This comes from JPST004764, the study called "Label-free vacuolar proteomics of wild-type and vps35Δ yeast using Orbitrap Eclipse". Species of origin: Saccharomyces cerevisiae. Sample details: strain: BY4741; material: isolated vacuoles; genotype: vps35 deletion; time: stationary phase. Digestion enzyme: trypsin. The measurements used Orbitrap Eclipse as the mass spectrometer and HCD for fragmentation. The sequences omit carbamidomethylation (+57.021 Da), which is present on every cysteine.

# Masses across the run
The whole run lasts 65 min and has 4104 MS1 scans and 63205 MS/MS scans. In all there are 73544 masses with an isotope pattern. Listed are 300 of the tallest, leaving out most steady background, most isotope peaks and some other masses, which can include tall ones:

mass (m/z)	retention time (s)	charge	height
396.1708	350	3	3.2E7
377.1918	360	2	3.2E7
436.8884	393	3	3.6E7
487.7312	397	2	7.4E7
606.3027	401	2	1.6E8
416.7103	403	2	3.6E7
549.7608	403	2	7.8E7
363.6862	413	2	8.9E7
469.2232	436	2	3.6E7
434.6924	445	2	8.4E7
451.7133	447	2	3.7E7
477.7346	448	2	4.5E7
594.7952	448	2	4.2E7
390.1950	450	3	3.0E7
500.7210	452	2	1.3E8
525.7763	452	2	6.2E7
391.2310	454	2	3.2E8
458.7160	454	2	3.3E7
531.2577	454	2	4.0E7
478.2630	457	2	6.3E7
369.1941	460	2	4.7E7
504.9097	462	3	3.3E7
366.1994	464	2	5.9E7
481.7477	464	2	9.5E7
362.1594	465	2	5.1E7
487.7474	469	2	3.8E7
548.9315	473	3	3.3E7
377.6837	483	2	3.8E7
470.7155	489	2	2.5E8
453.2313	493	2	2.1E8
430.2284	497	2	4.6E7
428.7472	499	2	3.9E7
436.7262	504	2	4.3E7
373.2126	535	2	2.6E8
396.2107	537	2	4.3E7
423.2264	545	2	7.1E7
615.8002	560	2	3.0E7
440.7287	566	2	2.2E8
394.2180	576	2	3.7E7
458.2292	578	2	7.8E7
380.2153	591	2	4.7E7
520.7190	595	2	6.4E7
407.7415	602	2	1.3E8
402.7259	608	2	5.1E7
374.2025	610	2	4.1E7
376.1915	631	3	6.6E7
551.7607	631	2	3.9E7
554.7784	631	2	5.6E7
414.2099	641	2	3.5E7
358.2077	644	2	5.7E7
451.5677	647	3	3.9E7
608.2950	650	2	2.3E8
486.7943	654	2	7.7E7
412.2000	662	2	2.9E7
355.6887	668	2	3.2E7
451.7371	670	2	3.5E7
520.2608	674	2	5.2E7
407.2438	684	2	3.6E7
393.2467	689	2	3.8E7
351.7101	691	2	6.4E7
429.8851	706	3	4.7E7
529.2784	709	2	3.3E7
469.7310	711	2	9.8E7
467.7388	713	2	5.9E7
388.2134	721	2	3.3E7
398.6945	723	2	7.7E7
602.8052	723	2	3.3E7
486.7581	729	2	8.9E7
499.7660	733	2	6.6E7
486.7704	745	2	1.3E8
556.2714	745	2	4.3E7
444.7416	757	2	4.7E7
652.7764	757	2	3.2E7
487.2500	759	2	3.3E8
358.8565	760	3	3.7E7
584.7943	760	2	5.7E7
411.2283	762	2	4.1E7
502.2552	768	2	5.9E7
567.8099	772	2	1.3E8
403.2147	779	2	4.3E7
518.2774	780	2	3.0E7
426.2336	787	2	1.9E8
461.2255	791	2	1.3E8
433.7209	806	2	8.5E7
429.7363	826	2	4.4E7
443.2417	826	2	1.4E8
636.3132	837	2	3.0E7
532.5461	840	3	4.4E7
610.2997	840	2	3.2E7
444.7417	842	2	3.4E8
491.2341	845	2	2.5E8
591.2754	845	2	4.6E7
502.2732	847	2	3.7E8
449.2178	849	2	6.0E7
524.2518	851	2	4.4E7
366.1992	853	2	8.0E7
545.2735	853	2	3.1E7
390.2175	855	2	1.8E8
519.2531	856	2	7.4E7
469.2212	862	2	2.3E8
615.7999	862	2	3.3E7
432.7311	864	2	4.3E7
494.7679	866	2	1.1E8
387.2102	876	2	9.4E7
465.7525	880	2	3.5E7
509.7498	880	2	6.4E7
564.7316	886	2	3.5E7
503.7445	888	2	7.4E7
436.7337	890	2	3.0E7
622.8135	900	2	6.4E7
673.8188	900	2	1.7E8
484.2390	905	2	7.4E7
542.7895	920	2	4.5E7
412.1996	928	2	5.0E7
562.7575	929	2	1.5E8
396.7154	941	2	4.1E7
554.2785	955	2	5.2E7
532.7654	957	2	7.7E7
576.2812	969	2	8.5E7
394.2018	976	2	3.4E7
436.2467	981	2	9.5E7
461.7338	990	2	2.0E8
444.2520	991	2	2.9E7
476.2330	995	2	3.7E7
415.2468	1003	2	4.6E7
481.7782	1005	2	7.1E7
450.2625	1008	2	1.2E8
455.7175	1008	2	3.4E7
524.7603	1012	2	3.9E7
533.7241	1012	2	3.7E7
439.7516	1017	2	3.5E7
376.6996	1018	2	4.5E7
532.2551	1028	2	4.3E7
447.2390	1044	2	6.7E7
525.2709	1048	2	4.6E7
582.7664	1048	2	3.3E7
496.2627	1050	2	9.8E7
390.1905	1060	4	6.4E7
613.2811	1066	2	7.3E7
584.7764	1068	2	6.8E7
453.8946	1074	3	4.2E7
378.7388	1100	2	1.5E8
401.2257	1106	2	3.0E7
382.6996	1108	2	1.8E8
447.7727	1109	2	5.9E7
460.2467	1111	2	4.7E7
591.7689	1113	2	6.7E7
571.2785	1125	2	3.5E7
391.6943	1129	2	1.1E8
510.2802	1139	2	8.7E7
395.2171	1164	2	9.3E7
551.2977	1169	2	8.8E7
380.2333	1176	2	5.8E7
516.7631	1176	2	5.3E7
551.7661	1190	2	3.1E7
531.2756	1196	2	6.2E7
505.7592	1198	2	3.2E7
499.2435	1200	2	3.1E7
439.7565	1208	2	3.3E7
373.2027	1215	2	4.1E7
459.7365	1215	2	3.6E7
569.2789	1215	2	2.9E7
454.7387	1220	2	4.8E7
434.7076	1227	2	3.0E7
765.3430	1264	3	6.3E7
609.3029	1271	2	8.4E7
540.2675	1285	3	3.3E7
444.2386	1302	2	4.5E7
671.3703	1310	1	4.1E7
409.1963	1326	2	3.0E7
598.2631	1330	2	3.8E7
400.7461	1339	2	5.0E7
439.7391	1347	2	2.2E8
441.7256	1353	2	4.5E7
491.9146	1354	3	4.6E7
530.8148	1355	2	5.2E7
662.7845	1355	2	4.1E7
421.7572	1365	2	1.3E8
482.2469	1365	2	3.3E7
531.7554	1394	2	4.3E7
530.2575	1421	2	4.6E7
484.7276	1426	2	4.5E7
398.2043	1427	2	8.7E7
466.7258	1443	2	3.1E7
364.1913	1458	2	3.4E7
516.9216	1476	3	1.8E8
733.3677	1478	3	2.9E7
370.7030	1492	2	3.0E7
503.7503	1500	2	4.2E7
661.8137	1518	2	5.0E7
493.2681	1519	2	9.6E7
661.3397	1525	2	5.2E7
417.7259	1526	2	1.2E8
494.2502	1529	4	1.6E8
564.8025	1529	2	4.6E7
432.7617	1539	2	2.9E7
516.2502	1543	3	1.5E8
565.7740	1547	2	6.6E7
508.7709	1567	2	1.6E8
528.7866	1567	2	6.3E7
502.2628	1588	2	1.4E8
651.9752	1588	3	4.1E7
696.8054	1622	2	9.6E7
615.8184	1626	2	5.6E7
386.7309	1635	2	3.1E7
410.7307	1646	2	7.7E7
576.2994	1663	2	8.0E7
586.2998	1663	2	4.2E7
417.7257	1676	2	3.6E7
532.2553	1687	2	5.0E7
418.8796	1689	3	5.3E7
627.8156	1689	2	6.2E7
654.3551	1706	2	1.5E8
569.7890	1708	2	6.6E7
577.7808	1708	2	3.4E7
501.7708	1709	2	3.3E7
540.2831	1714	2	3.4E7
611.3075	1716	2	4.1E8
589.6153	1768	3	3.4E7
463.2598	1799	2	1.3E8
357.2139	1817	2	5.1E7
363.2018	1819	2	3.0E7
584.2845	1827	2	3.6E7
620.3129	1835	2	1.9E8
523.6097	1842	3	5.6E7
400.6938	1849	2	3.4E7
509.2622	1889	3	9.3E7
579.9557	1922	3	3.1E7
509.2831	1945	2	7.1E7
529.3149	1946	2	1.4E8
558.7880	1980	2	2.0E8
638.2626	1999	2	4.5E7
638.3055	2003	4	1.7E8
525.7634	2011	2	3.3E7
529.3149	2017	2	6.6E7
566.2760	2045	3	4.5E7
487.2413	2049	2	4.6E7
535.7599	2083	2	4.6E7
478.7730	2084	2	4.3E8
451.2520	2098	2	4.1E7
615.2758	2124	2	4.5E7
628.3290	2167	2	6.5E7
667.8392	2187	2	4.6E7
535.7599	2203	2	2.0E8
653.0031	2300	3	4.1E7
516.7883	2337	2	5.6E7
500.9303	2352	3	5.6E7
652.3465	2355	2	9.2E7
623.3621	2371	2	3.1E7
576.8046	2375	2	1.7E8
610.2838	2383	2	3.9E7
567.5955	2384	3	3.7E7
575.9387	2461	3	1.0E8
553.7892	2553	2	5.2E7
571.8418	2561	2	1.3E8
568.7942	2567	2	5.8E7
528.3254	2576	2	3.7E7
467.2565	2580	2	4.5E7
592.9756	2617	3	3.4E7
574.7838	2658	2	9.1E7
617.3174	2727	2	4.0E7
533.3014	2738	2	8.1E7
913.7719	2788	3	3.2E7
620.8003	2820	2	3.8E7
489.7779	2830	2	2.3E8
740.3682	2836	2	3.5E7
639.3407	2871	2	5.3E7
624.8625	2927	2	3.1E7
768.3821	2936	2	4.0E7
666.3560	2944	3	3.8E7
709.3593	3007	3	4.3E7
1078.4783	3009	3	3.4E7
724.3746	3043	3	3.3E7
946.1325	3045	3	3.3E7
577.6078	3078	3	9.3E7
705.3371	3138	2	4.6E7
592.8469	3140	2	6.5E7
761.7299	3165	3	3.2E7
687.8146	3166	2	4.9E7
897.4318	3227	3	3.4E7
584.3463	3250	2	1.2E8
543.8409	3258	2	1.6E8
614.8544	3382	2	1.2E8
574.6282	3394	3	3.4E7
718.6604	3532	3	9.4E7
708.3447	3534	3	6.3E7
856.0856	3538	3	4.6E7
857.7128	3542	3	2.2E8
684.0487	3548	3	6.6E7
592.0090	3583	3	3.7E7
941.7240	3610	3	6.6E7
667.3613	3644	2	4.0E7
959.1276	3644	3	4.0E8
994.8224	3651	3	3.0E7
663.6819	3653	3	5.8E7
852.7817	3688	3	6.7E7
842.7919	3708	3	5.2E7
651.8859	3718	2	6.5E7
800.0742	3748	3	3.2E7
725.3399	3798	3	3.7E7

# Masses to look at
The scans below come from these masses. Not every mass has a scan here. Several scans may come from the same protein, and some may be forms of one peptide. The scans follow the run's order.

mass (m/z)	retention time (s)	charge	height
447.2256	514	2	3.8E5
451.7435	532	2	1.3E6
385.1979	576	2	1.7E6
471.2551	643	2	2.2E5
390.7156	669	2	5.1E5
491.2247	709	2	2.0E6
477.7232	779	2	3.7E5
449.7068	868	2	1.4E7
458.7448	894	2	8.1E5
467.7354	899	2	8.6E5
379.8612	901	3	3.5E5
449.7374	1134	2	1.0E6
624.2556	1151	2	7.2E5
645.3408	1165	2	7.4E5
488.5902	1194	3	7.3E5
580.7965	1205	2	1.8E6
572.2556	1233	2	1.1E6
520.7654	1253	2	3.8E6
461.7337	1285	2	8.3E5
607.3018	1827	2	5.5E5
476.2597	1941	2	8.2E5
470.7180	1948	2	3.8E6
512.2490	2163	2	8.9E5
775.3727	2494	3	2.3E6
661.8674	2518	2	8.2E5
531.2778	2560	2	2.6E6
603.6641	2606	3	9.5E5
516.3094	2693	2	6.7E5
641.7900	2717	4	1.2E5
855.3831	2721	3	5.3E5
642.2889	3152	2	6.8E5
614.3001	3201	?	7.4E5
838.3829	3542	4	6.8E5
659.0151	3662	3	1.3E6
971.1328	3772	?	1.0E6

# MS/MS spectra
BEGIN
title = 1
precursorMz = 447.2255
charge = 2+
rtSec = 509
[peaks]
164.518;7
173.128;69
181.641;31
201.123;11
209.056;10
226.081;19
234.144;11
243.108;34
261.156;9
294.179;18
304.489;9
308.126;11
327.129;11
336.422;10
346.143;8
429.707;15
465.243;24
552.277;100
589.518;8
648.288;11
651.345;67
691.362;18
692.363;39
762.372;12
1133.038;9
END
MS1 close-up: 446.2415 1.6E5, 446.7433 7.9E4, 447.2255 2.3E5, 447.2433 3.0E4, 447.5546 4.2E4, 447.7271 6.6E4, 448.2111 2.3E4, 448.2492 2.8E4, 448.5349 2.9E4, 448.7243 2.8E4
Explained peaks: y2 +FK (294.179) | y4 +GN (465.243) | y5 +S (552.277) | y6 +V (651.345) | b2 +NQ (243.108) | y7-NH3 (762.372) | b2-NH3 (226.081)
Rank 1: NQVSGNFK
ID confidence: very strong, 99%
Other contenders: -
Protein: Seventh homolog of septin 1 (SHS1, Q07657)

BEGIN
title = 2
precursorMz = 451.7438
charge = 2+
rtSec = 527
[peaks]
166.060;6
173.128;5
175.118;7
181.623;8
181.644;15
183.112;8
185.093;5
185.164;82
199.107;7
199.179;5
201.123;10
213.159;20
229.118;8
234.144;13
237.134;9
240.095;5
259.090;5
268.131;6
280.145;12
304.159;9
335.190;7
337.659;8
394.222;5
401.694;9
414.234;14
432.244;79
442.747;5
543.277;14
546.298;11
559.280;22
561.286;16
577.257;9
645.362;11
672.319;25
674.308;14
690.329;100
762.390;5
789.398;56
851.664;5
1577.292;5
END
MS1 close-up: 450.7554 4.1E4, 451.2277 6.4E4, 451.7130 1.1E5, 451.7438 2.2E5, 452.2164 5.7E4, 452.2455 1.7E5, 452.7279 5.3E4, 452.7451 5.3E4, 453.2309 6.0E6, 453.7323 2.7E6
Explained peaks: y2 +SK (234.144) | y3 +T (335.190) | y4 +P (432.244) | y5 +E (561.286) | y6 +E (690.329) | y7 +V (789.398) | b2 +IV (213.159) | y4-H2O (414.234) | y5-H2O (543.277) | y6-H2O (672.319) | a2 (185.164) | int PT (199.107) | int VE-CO (201.123) | int VE (229.118) | int EE (259.090)
Rank 1: IVEEPTSK
ID confidence: very strong, 99%
Other contenders: -
Protein: Phosphoenolpyruvate carboxykinase (ATP) (PCK1, P10963)

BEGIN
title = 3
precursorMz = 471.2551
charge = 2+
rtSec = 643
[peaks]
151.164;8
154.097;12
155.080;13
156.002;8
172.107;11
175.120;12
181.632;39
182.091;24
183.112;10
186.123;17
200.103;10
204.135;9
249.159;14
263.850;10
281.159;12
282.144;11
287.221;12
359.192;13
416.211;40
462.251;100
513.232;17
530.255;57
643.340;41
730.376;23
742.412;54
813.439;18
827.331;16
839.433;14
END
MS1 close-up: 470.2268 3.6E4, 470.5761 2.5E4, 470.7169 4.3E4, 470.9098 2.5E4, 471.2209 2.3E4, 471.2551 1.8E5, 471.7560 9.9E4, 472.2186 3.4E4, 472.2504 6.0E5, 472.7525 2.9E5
Explained peaks: y3 +PDK (359.192) | y4 +G (416.211) | y5 +N (530.255) | y6 +I (643.340) | y7 +V (742.412) | y8 +A (813.439) | b2 +QA (200.103) | y5-NH3 (513.232) | b2-H2O (182.091) | b3-H2O (281.159) | b3-NH3 (282.144) | a2 (172.107) | parent-H2O++ (462.251) | int GP (155.080)
Rank 1: QAVINGPDK
ID confidence: very strong, 99%
Other contenders: -
Protein: DNA-directed RNA polymerase I subunit RPA190 (RPA190, P10964)

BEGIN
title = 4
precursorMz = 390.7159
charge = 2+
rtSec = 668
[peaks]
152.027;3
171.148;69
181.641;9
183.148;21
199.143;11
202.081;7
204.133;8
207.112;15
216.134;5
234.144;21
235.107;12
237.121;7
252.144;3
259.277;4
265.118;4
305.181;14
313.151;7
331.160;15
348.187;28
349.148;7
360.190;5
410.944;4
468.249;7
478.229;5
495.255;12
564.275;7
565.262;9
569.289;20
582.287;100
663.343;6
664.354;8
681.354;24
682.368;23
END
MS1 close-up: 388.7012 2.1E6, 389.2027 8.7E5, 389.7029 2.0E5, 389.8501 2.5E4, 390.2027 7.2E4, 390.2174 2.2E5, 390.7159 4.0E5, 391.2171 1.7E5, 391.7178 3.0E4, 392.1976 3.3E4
Explained peaks: y2 +SK (234.144) | y3 +N (348.187) | y4 +F (495.255) | y5 +S (582.287) | y6 +V (681.354) | b2 +VV (199.143) | y2-H2O (216.134) | y3-NH3 (331.160) | y4-NH3 (478.229) | y5-H2O (564.275) | y5-NH3 (565.262) | y6-H2O (663.343) | a2 (171.148) | int NS (202.081) | int SF-CO (207.112) | int SF (235.107) | int SFN (349.148)
Rank 1: VVSFNSK
ID confidence: very strong, 99%
Other contenders: -
Protein: Seventh homolog of septin 1 (SHS1, Q07657)

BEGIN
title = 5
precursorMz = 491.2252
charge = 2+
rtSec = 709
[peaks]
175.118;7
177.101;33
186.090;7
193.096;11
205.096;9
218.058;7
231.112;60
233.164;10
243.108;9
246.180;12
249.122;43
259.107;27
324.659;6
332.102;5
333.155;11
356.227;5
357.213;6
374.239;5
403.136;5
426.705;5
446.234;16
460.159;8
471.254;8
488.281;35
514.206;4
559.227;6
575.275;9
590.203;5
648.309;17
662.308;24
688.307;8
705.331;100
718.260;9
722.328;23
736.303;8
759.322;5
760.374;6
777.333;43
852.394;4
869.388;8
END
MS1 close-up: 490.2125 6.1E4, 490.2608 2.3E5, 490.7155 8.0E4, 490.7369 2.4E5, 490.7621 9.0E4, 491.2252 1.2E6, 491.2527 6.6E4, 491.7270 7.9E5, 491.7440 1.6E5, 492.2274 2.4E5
Explained peaks: y2 +VK (246.180) | y3 +Q (374.239) | y4 +N (488.281) | y5 +C (648.309) | y5++ (324.659) | y6 +G (705.331) | y7 +F (852.394) | y7++ (426.705) | y3-H2O (356.227) | y3-NH3 (357.213) | y4-NH3 (471.254) | y6-NH3 (688.307) | b2-H2O (259.107) | b5-H2O (590.203) | b6-H2O (718.260) | a2 (249.122) | int FG-CO (177.101) | int FG (205.096) | int GC (218.058) | int NQ (243.108) | int GCN (332.102) | int CNQ (403.136) | int GCNQ (460.159)
Rank 1: EFGCNQVK
ID confidence: very strong, 99%
Other contenders: -
Protein: 1,3-beta-glucanosyltransferase GAS5 (GAS5, Q08193)

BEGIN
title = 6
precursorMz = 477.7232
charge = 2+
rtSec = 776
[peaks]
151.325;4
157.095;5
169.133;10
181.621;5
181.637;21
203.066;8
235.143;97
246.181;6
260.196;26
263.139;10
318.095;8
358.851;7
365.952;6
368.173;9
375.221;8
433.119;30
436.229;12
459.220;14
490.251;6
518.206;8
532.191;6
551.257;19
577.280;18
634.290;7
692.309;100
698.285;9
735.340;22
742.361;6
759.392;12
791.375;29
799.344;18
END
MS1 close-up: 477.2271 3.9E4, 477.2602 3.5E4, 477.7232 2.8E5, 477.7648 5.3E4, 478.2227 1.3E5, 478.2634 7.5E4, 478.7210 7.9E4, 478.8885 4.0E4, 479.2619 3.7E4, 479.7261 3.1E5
Explained peaks: y2 +IK (260.196) | y3 +D (375.221) | y4 +D (490.251) | y5 +S (577.280) | y6 +D (692.309) | y7 +V (791.375) | b2 +YV (263.139) | a2 (235.143) | int DS (203.066) | int DSD (318.095) | int DSDD (433.119)
Rank 1: YVDSDDIK
ID confidence: very strong, 99%
Other contenders: -
Protein: Uncharacterized protein YLR179C (YLR179C, Q06252)

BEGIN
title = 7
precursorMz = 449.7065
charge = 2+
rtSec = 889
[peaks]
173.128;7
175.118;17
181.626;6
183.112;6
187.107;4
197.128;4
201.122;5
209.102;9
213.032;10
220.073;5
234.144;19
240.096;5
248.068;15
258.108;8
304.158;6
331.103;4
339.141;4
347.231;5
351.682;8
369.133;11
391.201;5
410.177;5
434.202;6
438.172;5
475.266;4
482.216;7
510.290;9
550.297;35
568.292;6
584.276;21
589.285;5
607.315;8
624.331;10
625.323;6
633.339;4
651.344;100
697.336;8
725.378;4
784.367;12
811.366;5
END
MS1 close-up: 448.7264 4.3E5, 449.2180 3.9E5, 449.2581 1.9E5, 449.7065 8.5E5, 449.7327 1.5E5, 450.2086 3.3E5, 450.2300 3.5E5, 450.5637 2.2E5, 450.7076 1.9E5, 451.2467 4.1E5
Explained peaks: y1 +R (175.118) | y2 +E (304.158) | y4 +VF (550.297) | y5 +T (651.344) | y6 +C (811.366) | b2 +SC (248.068) | y3-NH3 (434.202) | y5-H2O (633.339) | b3-H2O (331.103) | a2 (220.073) | int TV-CO (173.128) | int TV-H2O (183.112) | int TV (201.122)
Rank 1: SCTVFER
ID confidence: very strong, 99%
Other contenders: -
Protein: Uncharacterized transporter YBR287W (YBR287W, P38355)

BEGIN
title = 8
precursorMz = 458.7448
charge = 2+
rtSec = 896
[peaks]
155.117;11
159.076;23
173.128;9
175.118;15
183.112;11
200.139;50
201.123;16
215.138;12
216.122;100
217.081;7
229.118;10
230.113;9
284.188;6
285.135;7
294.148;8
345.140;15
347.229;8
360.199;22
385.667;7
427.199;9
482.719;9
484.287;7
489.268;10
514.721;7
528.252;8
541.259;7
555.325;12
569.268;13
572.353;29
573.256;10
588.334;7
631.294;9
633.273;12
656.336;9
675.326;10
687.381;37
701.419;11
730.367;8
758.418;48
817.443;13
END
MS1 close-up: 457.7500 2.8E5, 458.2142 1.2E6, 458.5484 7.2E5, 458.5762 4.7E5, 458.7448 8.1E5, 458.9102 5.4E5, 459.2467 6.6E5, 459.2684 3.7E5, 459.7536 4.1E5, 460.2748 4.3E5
Explained peaks: y1 +R (175.118) | y3 +AN (360.199) | y5 +IV (572.353) | y6 +D (687.381) | y7 +A (758.418) | b2 +SA (159.076) | b3 +A (230.113) | b4 +D (345.140) | y5-NH3 (555.325)
Rank 1: SAADIVANR
ID confidence: very strong, 99%
Other contenders: -
Protein: 1,3-beta-glucanosyltransferase GAS5 (GAS5, Q08193)

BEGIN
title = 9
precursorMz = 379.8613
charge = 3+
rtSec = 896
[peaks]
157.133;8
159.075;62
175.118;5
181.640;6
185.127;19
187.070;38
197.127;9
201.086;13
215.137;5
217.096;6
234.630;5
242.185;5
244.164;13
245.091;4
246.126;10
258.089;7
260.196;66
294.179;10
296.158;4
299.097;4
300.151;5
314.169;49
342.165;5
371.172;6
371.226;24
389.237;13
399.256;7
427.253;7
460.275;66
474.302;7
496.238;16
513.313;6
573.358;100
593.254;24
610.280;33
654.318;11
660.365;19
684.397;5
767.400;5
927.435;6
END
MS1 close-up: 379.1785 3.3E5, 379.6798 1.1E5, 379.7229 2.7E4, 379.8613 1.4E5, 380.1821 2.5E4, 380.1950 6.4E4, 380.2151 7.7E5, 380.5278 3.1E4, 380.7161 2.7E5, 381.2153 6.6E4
Explained peaks: y2 +PK (244.164) | y4++ +SH (234.630) | y6 +AD (654.318) | y7 +L (767.400) | y8 +C (927.435) | y9+++ +P (342.165) | b3 +IPC (371.172) | b9++ (496.238)
Rank 1: IPCLADSHPK
ID confidence: strong, 90%
Other contenders: -
Protein: Phosphoenolpyruvate carboxykinase (ATP) (PCK1, P10963)

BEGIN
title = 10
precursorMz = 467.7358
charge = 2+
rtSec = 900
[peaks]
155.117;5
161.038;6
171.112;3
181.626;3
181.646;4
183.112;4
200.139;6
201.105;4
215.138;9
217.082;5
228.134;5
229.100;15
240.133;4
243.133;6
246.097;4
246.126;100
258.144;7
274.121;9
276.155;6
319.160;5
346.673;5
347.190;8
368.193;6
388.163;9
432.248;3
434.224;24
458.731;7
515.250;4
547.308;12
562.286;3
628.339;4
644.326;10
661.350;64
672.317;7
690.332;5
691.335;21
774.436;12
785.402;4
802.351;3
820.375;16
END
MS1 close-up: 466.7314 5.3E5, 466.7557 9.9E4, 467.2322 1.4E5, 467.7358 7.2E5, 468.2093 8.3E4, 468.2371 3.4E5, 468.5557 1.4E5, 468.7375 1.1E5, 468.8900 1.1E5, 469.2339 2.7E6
Explained peaks: y2 +EK (276.155) | y3 +A (347.190) | y4 +S (434.224) | y5 +L (547.308) | y6 +N (661.350) | y7 +I (774.436) | b2 +CI (274.121) | b3 +N (388.163) | y2-H2O (258.144) | y6-NH3 (644.326) | a2 (246.126) | parent-H2O++ (458.731) | int IN-CO (200.139) | int IN (228.134)
Rank 1: CINLSAEK
ID confidence: very strong, 99%
Other contenders: -
Protein: Phosphoenolpyruvate carboxykinase (ATP) (PCK1, P10963)

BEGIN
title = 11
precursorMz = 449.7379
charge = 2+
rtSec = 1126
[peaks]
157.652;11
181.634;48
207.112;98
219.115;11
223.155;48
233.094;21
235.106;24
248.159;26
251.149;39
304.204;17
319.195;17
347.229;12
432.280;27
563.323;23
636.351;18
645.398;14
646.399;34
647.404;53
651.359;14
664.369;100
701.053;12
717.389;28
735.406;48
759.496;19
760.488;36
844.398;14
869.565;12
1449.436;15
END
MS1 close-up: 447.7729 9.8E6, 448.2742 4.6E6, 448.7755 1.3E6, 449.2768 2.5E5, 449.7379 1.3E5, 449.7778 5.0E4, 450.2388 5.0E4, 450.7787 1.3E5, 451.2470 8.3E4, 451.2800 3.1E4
Explained peaks: y2 +TK (248.159) | y3 +A (319.195) | y4 +L (432.280) | y5 +M (563.323) | y6 +T (664.369) | y7 +A (735.406) | b2 +YA (235.106) | y7-H2O (717.389) | a2 (207.112) | int TM (233.094)
Rank 1: YATMLATK
ID confidence: very strong, 99%
Other contenders: -
Protein: Phosphoenolpyruvate carboxykinase (ATP) (PCK1, P10963)

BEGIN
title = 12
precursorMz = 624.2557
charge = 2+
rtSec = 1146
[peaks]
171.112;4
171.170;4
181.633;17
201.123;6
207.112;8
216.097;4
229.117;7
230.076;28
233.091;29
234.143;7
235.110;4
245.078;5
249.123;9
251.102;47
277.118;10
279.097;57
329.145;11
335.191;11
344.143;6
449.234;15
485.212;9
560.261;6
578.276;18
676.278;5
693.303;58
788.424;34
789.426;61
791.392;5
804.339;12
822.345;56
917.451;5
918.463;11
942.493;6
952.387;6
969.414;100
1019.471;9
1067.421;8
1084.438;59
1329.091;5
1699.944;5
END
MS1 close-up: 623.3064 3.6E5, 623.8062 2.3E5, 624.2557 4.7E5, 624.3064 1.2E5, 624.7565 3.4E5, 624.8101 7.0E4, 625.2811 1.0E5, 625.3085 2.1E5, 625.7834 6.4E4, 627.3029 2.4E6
Explained peaks: y2 +SK (234.143) | y3 +T (335.191) | y4 +N (449.234) | y5 +E (578.276) | y6 +D (693.303) | y7 +E (822.345) | y8 +F (969.414) | y8++ (485.212) | y9 +D (1084.438) | b2 +YD (279.097) | y5-H2O (560.261) | y6-NH3 (676.278) | y7-H2O (804.339) | y8-NH3 (952.387) | y9-NH3 (1067.421) | a2 (251.102) | int NT (216.097) | int ED (245.078) | int FE-CO (249.123) | int FE (277.118)
Rank 1: YDFEDENTSK
ID confidence: very strong, 99%
Other contenders: -
Protein: Uncharacterized membrane protein YMR155W (YMR155W, Q03795)

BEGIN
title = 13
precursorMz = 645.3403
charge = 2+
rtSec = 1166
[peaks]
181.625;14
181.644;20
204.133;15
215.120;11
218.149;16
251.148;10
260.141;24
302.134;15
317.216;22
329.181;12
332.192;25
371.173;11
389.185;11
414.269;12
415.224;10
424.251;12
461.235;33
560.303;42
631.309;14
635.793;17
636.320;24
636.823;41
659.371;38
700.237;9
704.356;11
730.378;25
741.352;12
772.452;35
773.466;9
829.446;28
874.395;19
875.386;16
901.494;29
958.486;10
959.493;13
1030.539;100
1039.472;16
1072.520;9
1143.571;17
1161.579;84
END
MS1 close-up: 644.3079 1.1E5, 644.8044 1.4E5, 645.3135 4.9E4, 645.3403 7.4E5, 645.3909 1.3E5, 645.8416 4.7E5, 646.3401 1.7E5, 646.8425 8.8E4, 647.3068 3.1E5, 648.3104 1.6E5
Explained peaks: y2 +AK (218.149) | y3 +N (332.192) | y4 +E (461.235) | y5 +V (560.303) | y6 +V (659.371) | y7 +L (772.452) | y8 +E (901.494) | y9 +E (1030.539) | y10 +M (1161.579) | b2 +KM (260.141) | b3 +E (389.185) | b5 +EL (631.309) | b6 +V (730.378) | b7 +V (829.446) | b7++ (415.224) | b8 +E (958.486) | b10 +NA (1143.571) | b3-H2O (371.173) | parent-NH3++ (636.823)
Rank 1: KMEELVVENAK
ID confidence: very strong, 99%
Other contenders: -
Protein: Glyoxylate reductase 1 (GOR1, P53839)

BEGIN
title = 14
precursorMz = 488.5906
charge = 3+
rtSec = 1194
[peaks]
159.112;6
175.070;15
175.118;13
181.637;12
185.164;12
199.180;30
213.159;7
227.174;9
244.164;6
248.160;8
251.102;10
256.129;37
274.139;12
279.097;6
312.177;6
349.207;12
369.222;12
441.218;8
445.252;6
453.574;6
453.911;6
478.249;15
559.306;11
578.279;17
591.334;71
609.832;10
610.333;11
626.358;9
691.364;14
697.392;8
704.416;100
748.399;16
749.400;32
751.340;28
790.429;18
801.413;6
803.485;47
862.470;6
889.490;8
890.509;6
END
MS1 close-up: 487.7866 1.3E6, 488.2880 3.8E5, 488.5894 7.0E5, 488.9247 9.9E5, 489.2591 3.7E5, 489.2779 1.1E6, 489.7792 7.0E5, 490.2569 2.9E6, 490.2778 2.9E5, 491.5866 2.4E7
Explained peaks: y1 +R (175.118) | y2 +H (312.177) | y3 +E (441.218) | y4 +H (578.279) | y5 +L (691.364) | y6 +V (790.429) | y7 +V (889.490) | y7++ (445.252) | y9++ +DL (559.306) | y10++ +T (609.832) | y10++ 13C (610.333)
Rank 1: SGTTDLVVLHEHR
ID confidence: very strong, 99%
Other contenders: -
Protein: U3 small nucleolar ribonucleoprotein protein IMP4 (IMP4, P53941)
Likely co-fragmented peptide: SSVLLETTK (2+, m/z 489.28): b2 (175.070) | y2 (248.160) | b3 (274.139) | y3 (349.207) | y4 (478.249) | y5 (591.334) | y6 (704.416) | y7 (803.485)

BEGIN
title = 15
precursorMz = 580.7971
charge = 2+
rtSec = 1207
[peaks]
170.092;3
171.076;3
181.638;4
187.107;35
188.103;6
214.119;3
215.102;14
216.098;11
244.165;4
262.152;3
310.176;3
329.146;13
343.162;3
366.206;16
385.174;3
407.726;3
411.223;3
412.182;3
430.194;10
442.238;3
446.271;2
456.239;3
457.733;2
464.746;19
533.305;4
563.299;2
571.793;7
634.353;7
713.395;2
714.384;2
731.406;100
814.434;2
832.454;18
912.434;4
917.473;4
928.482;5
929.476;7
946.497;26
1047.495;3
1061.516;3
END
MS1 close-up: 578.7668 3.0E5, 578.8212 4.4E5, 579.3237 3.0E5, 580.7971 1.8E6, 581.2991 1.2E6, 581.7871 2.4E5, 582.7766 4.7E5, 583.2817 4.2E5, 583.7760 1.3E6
Explained peaks: y2 +SR (262.152) | y4 +AI (446.271) | y5 +S (533.305) | y6 +T (634.353) | y7 +P (731.406) | y7++ (366.206) | y8 +T (832.454) | y9 +N (946.497) | b2 +DV (215.102) | b3 +N (329.146) | b4 +T (430.194) | y7-H2O (713.395) | y7-NH3 (714.384) | y8-H2O++ (407.726) | y9-H2O (928.482) | y9-NH3 (929.476) | y9-H2O++ (464.746) | b4-H2O (412.182) | a2 (187.107) | parent-H2O++ (571.793) | int NT-CO (188.103) | int VN (214.119) | int NT (216.098)
Rank 1: DVNTPTSAISR
ID confidence: very strong, 99%
Other contenders: -
Protein: 1,3-beta-glucanosyltransferase GAS5 (GAS5, Q08193)

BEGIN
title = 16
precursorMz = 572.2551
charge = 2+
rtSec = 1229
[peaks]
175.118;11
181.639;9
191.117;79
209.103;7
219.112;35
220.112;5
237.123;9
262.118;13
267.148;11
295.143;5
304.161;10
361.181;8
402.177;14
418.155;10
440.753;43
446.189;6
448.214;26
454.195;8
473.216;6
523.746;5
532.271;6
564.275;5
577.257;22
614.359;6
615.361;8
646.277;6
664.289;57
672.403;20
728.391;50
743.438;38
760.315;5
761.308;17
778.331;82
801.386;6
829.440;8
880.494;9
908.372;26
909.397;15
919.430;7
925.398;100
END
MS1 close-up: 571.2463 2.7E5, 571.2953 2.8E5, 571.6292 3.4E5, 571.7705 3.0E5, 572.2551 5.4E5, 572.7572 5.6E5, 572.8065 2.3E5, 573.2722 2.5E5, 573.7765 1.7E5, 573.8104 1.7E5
Explained peaks: y1 +R (175.118) | y2 +E (304.161) | y3 +G (361.181) | y4 +S (448.214) | y5 +E (577.257) | y6 +S (664.289) | y7 +N (778.331) | y8 +F (925.398) | b2 +AF (219.112) | y6-H2O (646.277) | y7-H2O (760.315) | y7-NH3 (761.308) | y8-NH3 (908.372) | y8-H2O++ (454.195) | a2 (191.117) | int FN (262.118) | int FF-CO (267.148) | int FF (295.143) | int NSES (418.155)
Rank 1: AFFNSESGER
ID confidence: very strong, 99%
Other contenders: -
Protein: 1,3-beta-glucanosyltransferase GAS5 (GAS5, Q08193)

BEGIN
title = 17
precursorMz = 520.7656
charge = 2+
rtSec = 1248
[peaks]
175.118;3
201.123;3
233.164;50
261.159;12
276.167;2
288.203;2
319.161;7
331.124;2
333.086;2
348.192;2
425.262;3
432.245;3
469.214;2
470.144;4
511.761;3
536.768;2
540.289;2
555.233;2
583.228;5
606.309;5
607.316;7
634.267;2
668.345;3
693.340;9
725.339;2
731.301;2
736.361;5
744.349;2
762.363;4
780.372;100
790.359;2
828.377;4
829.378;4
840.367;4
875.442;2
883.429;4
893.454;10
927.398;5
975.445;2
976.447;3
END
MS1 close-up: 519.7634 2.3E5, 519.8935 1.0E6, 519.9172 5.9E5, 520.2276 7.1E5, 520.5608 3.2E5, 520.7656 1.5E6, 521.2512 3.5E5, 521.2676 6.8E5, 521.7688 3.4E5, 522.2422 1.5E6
Explained peaks: y3 +GDK (319.161) | y4 +I (432.245) | y6 +SS (606.309) | y7 +S (693.340) | y8 +S (780.372) | y9 +L (893.454) | b2 +FL (261.159) | b3 +S (348.192) | y8-H2O (762.363) | y9-H2O (875.442) | a2 (233.164) | parent-H2O++ (511.761) | int LS (201.123)
Rank 1: FLSSSSIGDK
ID confidence: very strong, 99%
Other contenders: -
Protein: Uncharacterized transporter YBR287W (YBR287W, P38355)

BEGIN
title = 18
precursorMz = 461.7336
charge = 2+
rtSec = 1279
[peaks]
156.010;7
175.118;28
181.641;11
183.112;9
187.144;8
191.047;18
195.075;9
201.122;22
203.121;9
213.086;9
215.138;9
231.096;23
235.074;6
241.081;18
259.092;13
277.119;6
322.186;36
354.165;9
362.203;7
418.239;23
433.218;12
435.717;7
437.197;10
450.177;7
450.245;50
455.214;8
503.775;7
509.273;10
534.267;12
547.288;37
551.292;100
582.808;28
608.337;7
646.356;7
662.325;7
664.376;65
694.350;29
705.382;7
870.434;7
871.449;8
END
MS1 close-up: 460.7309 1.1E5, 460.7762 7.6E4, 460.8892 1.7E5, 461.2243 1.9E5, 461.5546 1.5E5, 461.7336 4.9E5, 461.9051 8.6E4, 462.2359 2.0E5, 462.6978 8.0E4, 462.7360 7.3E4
Explained peaks: y1 +R (175.118) | y2 +F (322.186) | y3 +Q (450.245) | y4 +T (551.292) | y5 +L (664.376) | b2 +EE (259.092) | y3-NH3 (433.218) | y4-NH3 (534.267) | b2-H2O (241.081) | b3-H2O (354.165) | b4-H2O (455.214) | a2 (231.096) | int LT-CO (187.144) | int LT (215.138)
Rank 1: EELTQFR
ID confidence: very strong, 99%
Other contenders: -
Protein: Seventh homolog of septin 1 (SHS1, Q07657)

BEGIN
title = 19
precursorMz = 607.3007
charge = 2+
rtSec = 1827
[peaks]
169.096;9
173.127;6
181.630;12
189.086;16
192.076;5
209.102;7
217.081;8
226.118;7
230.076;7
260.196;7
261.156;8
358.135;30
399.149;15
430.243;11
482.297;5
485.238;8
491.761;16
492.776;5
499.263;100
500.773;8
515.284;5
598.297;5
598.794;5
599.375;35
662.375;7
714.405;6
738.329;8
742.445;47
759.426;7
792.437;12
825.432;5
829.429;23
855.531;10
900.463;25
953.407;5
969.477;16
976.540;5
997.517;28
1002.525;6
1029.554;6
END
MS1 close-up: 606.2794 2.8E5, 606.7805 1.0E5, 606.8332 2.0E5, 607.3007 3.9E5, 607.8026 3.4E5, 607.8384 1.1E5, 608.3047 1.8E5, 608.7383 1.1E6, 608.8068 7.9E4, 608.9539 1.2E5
Explained peaks: y2 +LK (260.196) | y5 +PEL (599.375) | y6 +D (714.405) | y7 +D (829.429) | y8 +A (900.463) | y9 +P (997.517) | y9++ (499.263) | b2 +DT (217.081) | a2 (189.086) | parent-H2O++ (598.297) | int PA (169.096) | int PADD (399.149) | parent-H2O++ 13C (598.794)
Rank 1: DTPADDPELLK
ID confidence: very strong, 98%
Other contenders: -
Protein: DNA-directed RNA polymerase I subunit RPA190 (RPA190, P10964)

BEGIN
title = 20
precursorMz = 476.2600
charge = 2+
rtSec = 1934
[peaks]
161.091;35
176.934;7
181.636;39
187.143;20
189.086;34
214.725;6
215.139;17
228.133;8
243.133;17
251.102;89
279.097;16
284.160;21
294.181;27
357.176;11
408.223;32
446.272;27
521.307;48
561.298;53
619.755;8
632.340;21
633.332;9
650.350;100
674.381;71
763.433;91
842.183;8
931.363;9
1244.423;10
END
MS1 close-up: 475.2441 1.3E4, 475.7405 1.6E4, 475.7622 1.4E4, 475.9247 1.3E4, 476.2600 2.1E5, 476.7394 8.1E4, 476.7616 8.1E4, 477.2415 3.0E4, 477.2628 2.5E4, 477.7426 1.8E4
Explained peaks: y2 +FK (294.181) | y3 +N (408.223) | y4 +I (521.307) | y5 +E (650.350) | y6 +I (763.433) | b2 +ST (189.086) | y5-H2O (632.340) | b3-H2O (284.160) | a2 (161.091) | int TI-CO (187.143) | int TI (215.139) | int IN (228.133) | int IE (243.133) | int EIN (357.176)
Rank 1: STIEINFK
ID confidence: very strong, 99%
Other contenders: -
Protein: Phosphoenolpyruvate carboxykinase (ATP) (PCK1, P10963)

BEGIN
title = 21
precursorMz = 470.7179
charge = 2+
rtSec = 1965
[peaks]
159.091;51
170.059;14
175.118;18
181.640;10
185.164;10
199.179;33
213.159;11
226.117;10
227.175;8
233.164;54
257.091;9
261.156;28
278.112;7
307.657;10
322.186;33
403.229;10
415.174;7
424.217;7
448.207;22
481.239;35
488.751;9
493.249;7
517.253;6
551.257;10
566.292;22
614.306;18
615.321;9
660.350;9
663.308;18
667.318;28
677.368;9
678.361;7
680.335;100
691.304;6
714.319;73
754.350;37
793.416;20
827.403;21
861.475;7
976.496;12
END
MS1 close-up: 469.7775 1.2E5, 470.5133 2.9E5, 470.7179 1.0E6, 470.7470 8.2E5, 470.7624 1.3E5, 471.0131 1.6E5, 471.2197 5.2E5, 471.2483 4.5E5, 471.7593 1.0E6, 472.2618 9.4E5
Explained peaks: y2 +NK (261.156) | y3 +Y (424.217) | y4 +G (481.239) | y5 +W (667.318) | y6 +S (754.350) | Imm-W (159.091)
Rank 1: WSWGYNK
ID confidence: very strong, 99%
Other contenders: -
Protein: Uncharacterized transporter YBR287W (YBR287W, P38355)

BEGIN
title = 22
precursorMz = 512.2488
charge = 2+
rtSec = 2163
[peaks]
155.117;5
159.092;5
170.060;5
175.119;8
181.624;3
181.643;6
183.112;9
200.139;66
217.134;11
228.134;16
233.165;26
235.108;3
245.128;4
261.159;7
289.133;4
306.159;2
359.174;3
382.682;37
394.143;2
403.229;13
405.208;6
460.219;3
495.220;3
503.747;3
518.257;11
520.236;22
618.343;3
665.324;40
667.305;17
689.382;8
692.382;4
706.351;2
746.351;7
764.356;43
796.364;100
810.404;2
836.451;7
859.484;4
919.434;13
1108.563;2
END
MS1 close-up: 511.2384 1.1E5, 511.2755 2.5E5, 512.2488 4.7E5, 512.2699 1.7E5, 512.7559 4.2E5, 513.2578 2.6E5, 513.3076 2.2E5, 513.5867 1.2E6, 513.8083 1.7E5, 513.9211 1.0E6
Explained peaks: y1 +R (175.119) | y3 +VE (403.229) | y4 +D (518.257) | y5 +F (665.324) | y6 +M (796.364) | b2 +NI (228.134) | b3 +M (359.174) | a2 (200.139) | int MFD (394.143)
Rank 1: NIMFDVER
ID confidence: very strong, 99%
Other contenders: -
Protein: Seventh homolog of septin 1 (SHS1, Q07657)

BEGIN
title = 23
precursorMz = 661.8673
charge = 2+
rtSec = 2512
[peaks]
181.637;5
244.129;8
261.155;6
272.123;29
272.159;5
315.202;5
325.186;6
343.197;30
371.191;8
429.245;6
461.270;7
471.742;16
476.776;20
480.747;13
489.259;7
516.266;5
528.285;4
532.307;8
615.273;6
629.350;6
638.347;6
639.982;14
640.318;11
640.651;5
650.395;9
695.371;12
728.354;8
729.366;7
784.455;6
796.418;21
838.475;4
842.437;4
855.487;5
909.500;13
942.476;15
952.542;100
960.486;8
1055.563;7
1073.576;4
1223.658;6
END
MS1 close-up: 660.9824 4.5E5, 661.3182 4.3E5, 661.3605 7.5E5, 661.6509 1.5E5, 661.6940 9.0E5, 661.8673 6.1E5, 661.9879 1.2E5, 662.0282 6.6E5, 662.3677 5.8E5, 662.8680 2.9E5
Explained peaks: y3 +PAK (315.202) | y4 +N (429.245) | y7 +ELL (784.455) | y8 +A (855.487) | y9 +P (952.542) | y9++ (476.776) | y12 +N[Deamidated]GV (1223.658) | b3 +VN[Deamidated]G (272.123) | b4 +V (371.191) | a3 (244.129) | a4 (343.197) | int LNP (325.186) | int PAELLN (638.347)
Rank 1: VN[Deamidated]GVPAELLNPAK
ID confidence: very strong, 98%
Other contenders: -
Protein: Phosphoenolpyruvate carboxykinase (ATP) (PCK1, P10963)

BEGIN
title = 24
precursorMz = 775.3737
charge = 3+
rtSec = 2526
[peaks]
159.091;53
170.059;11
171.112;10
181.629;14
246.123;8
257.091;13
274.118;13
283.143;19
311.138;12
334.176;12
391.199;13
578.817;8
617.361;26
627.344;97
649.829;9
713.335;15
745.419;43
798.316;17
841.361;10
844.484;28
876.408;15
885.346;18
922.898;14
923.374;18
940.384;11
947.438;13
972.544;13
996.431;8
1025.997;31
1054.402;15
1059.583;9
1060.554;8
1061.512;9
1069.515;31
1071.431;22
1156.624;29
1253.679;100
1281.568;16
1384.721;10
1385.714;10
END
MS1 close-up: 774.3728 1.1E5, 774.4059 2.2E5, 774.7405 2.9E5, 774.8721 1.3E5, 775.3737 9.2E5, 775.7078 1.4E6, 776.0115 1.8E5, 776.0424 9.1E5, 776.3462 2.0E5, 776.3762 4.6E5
Explained peaks: y5 (617.361) | y6 +Q (745.419) | y7 +V (844.484) | y8 +Q (972.544) | y9 +S (1059.583) | y10 +P (1156.624) | y10++ (578.817) | y11 +P (1253.679) | y11++ (627.344) | y12 +M (1384.721) | y18++ (1025.997) | y19++ +S (1069.515) | b2 +WS (274.118) | b8 (940.384) | b9 +M (1071.431) | b9-NH3 (1054.402) | a2 (246.123) | Imm-W (159.091) | y12 13C (1385.714)
Rank 1: WSGENTQHMPPSQVQSLLER
ID confidence: very strong, 99%
Other contenders: -
Protein: Uncharacterized transporter YBR287W (YBR287W, P38355)

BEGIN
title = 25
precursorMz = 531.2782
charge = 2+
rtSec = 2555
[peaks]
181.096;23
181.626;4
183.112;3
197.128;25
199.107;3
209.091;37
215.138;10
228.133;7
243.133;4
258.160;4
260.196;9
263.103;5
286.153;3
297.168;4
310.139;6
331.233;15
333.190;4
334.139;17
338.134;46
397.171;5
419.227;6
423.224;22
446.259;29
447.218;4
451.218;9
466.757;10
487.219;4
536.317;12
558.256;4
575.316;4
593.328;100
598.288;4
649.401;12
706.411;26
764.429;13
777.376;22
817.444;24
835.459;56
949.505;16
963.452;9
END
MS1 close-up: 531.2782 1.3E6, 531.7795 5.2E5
Explained peaks: y2 +IK (260.196) | y3 +A (331.233) | y4 +D (446.259) | y5 +F (593.328) | y5++ (297.168) | y6 +I (706.411) | y7 +E (835.459) | y8++ +P (466.757) | y5-H2O (575.316) | y7-H2O (817.444) | b2-H2O (209.091) | b3-H2O (338.134) | b4-H2O (451.218) | b5-H2O (598.288) | a2 (199.107) | int EI-CO (215.138) | int EI (243.133) | int FD (263.103) | int FDA (334.139)
Rank 1: EPEIFDAIK
ID confidence: very strong, 99%
Other contenders: -
Protein: Phosphoenolpyruvate carboxykinase (ATP) (PCK1, P10963)

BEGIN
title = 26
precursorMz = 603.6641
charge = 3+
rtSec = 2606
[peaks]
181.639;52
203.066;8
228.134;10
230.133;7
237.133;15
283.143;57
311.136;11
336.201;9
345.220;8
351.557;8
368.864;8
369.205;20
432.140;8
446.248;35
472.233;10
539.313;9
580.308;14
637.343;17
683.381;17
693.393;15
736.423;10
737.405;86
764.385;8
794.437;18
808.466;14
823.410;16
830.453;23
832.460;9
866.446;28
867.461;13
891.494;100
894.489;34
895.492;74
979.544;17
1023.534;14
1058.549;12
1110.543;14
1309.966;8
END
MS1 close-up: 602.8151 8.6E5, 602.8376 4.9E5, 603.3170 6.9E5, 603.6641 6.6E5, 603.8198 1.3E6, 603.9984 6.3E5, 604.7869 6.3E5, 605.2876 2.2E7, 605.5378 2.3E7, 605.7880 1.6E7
Explained peaks: y3 +GLR (345.220) | y7 (737.405) | y7++ (369.205) | y8 +E (866.446) | y9 +I (979.544) | b2 +VH (237.133) | b3 +V (336.201) | b6 +ALY (683.381) | b7 +F (830.453)
Rank 1: VHVALYFIEPTGHGLR
ID confidence: very strong, 99%
Other contenders: -
Protein: Seventh homolog of septin 1 (SHS1, Q07657)
Likely co-fragmented peptide: SDIPTILYER (2+, m/z 603.82): b2 (203.066) | y4 (580.308) | y5 (693.393) | y6 (794.437) | y7 (891.494)

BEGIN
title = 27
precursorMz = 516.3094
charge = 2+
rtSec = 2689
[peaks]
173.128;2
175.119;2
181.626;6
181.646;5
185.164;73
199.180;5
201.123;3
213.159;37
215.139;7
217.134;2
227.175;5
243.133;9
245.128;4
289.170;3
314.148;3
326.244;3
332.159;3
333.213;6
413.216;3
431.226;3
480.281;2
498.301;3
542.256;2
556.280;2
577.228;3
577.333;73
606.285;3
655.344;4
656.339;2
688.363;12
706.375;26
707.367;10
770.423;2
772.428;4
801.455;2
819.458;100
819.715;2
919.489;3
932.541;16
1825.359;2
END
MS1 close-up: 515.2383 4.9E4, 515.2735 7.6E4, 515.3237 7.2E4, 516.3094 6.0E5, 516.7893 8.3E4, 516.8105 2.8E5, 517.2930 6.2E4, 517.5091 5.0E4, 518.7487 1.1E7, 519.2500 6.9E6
Explained peaks: y3 +SVK (333.213) | y4 +F (480.281) | y5 +P (577.333) | y5++ (289.170) | y6 +E (706.375) | y7 +L (819.458) | y8 +L (932.541) | b2 +VL (213.159) | b3 +L (326.244) | y6-H2O (688.363) | y7-H2O (801.455) | a2 (185.164) | int LL-CO (199.180) | int LE-CO (215.139) | int PF-CO (217.134) | int LL (227.175) | int LE (243.133) | int PF (245.128) | int PFS-H2O (314.148) | int PFS (332.159) | int PFSV (431.226)
Rank 1: VLLEPFSVK
ID confidence: very strong, 99%
Other contenders: -
Protein: Protein COS9 (COS9, P36034)

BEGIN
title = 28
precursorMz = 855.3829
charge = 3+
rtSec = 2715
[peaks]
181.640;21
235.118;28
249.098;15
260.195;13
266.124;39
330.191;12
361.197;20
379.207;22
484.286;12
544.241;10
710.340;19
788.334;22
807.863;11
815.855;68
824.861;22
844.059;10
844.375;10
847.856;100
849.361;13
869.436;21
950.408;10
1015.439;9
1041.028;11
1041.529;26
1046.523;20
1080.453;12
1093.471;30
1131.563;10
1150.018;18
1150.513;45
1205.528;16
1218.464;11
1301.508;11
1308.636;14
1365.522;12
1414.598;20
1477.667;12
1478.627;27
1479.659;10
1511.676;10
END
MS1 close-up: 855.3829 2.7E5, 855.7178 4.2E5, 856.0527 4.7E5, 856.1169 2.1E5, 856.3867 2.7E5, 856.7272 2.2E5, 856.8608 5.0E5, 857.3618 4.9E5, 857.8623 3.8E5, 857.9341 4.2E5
Explained peaks: y2 +LK (260.195) | y7 (869.436) | y9 +YV (1131.563) | y12 +GCE (1477.667) | y13++ +H (807.863) | y18++ (1093.471) | y19++ +L (1150.018) | b2 +HQ (266.124) | b3 +L (379.207) | b9++ (544.241) | y20-NH3++ (1205.528) | b2-NH3 (249.098) | b3-H2O (361.197) | y19++ 13C (1150.513)
Rank 1: HQLPSEEEHGCEYVGFEEFLK
ID confidence: strong, 90%
Other contenders: -
Protein: Glyoxylate reductase 1 (GOR1, P53839)

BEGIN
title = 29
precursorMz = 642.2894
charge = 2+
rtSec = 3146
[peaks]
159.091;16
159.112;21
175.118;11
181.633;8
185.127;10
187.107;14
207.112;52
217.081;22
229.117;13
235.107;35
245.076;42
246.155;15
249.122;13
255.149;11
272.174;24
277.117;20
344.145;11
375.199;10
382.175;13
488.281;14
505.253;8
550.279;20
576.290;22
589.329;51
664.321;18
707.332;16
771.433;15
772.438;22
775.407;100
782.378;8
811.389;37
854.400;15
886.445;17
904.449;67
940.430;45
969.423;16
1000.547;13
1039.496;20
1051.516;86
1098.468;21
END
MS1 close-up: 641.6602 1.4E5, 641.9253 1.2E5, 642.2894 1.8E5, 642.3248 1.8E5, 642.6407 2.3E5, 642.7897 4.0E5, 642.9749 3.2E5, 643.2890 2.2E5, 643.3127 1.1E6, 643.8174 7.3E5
Explained peaks: y1 +R (175.118) | y4 +PFM (550.279) | y5 +N (664.321) | y6 +F (811.389) | y7 +E (940.430) | y8 +V (1039.496) | b2 +DE (245.076) | b3 +V (344.145) | a2 (217.081)
Rank 1: DEVEFNPFMR
ID confidence: very strong, 99%
Other contenders: -
Protein: Hydroxyacylglutathione hydrolase, cytoplasmic isozyme (GLO2, Q05584)

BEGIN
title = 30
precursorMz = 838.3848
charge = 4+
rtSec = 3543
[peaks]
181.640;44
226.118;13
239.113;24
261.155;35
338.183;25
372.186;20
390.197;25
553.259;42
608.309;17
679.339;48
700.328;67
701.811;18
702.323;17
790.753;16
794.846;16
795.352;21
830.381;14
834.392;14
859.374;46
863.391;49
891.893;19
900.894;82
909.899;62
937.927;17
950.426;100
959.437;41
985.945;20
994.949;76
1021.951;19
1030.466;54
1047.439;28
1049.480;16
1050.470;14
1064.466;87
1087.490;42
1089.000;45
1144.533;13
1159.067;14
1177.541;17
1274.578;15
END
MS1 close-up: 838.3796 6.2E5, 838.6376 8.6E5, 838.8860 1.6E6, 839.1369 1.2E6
Explained peaks: y2 +NK (261.155) | y3 +E (390.197) | y4 +Y (553.259) | y5 +F (700.328) | y6 +Y (863.391) | y7 +S (950.426) | y8 +N (1064.466) | y9 +L (1177.541) | b6 (679.339) | b10 (1049.480) | b13++ +THD (701.811) | b14++ +W (794.846) | b15++ +E (859.374) | b16++ +T (909.899) | b17++ +V (959.437) | b18++ +A (994.949) | b19++ +A (1030.466) | b20++ +N (1087.490) | y3-H2O (372.186) | y8-NH3 (1047.439) | b16-H2O++ (900.894) | b18-H2O++ (985.945) | int APG (226.118) | int TH (239.113) | b14++ 13C (795.352)
Rank 1: EIVEHAPGTDTHDWETVAANLNSYFYENK
ID confidence: very strong, 99%
Other contenders: -
Protein: Protein COS9 (COS9, P36034)

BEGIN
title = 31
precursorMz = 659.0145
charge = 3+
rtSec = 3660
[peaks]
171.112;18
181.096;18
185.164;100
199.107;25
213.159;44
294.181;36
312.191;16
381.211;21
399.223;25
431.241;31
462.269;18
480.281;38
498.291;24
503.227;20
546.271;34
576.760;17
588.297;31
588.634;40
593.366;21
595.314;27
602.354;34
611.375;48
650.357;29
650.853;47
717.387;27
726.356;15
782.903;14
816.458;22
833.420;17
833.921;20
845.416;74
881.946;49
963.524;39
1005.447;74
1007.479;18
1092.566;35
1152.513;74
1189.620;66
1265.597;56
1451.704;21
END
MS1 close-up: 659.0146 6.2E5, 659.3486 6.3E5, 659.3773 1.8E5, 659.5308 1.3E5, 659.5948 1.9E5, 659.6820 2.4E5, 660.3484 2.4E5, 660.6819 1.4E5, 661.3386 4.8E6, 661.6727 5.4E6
Explained peaks: y2 +FK (294.181) | y3 +H (431.241) | y4 +D (546.271) | y7 +GEI (845.416) | y8 +C (1005.447) | y8++ (503.227) | y9 +F (1152.513) | y9++ (576.760) | y10 +L (1265.597) | y12 +SV (1451.704) | y12++ (726.356) | y13++ +L (782.903) | y14++ +T (833.420) | y15++ +P (881.946) | y15+++ (588.297) | b2 +VL (213.159) | b6 (611.375) | b6-H2O (593.366) | a2 (185.164) | int PT-CO (171.112) | int PT-H2O (181.096) | int PT (199.107) | int LPT (312.191) | int PTLS (399.223) | int PTLSV (498.291) | y15+++ 13C (588.634) | y14++ 13C (833.921)
Rank 1: VLPTLSVLFCGEIDHFK
ID confidence: very strong, 99%
Other contenders: -
Protein: Mitochondrial import receptor subunit TOM40 (TOM40, P23644)

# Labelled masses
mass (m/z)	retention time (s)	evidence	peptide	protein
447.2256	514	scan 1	NQVSGNFK	SHS1
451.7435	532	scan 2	IVEEPTSK	PCK1
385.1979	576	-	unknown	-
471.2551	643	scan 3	QAVINGPDK	RPA190
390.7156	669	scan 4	VVSFNSK	SHS1
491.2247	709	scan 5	EFGCNQVK	GAS5
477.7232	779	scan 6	YVDSDDIK	YLR179C
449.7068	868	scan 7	SCTVFER	YBR287W
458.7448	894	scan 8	SAADIVANR	GAS5
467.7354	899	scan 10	CINLSAEK	PCK1
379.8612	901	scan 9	IPCLADSHPK	PCK1
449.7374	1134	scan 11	YATMLATK	PCK1
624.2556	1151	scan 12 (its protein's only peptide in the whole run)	YDFEDENTSK	YMR155W (rests on one peptide)
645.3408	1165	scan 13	KMEELVVENAK	GOR1
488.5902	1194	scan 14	SGTTDLVVLHEHR	IMP4
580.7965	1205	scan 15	DVNTPTSAISR	GAS5
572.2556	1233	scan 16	AFFNSESGER	GAS5
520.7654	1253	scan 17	FLSSSSIGDK	YBR287W
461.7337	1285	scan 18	EELTQFR	SHS1
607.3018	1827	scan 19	DTPADDPELLK	RPA190
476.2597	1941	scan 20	STIEINFK	PCK1
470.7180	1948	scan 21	WSWGYNK	YBR287W
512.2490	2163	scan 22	NIMFDVER	SHS1
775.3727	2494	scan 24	WSGENTQHMPPSQVQSLLER	YBR287W
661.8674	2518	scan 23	VN[Deamidated]GVPAELLNPAK	PCK1
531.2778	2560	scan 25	EPEIFDAIK	PCK1
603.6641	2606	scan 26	VHVALYFIEPTGHGLR	SHS1
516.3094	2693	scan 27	VLLEPFSVK	COS9
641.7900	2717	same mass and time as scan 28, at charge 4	HQLPSEEEHGCEYVGFEEFLK	GOR1
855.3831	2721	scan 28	HQLPSEEEHGCEYVGFEEFLK	GOR1
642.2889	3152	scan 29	DEVEFNPFMR	GLO2
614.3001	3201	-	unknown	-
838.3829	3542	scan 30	EIVEHAPGTDTHDWETVAANLNSYFYENK	COS9
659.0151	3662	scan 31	VLPTLSVLFCGEIDHFK	TOM40
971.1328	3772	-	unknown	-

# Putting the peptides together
- Scans 1, 4, 18, 22 and 26: 5 peptides of Seventh homolog of septin 1 (SHS1, Q07657). These scans cover residues 76-82, 181-196, 225-231, 233-240 and 389-396 of its 551 residues.
- Scans 2, 9, 10, 11, 20, 23 and 25: 7 peptides of Phosphoenolpyruvate carboxykinase (ATP) (PCK1, P10963). These scans cover residues 77-84, 189-196, 291-307, 349-358, 424-431 and 494-506 of its 549 residues.
- Scans 3 and 19: 2 peptides of DNA-directed RNA polymerase I subunit RPA190 (RPA190, P10964). These scans cover residues 521-529 and 867-877 of its 1664 residues.
- Scans 5, 8, 15 and 16: 4 peptides of 1,3-beta-glucanosyltransferase GAS5 (GAS5, Q08193). These scans cover residues 36-45, 114-124, 198-206 and 262-269 of its 484 residues.
- Scans 7, 17, 21 and 24: 4 peptides of Uncharacterized transporter YBR287W (YBR287W, P38355). These scans cover residues 169-175, 179-198, 229-238 and 243-249 of its 427 residues.
- Scans 13 and 28: 2 peptides of Glyoxylate reductase 1 (GOR1, P53839). These scans cover residues 196-216 and 312-322 of its 350 residues.
- Scans 27 and 30: 2 peptides of Protein COS9 (COS9, P36034). These scans cover residues 137-165 and 186-194 of its 407 residues.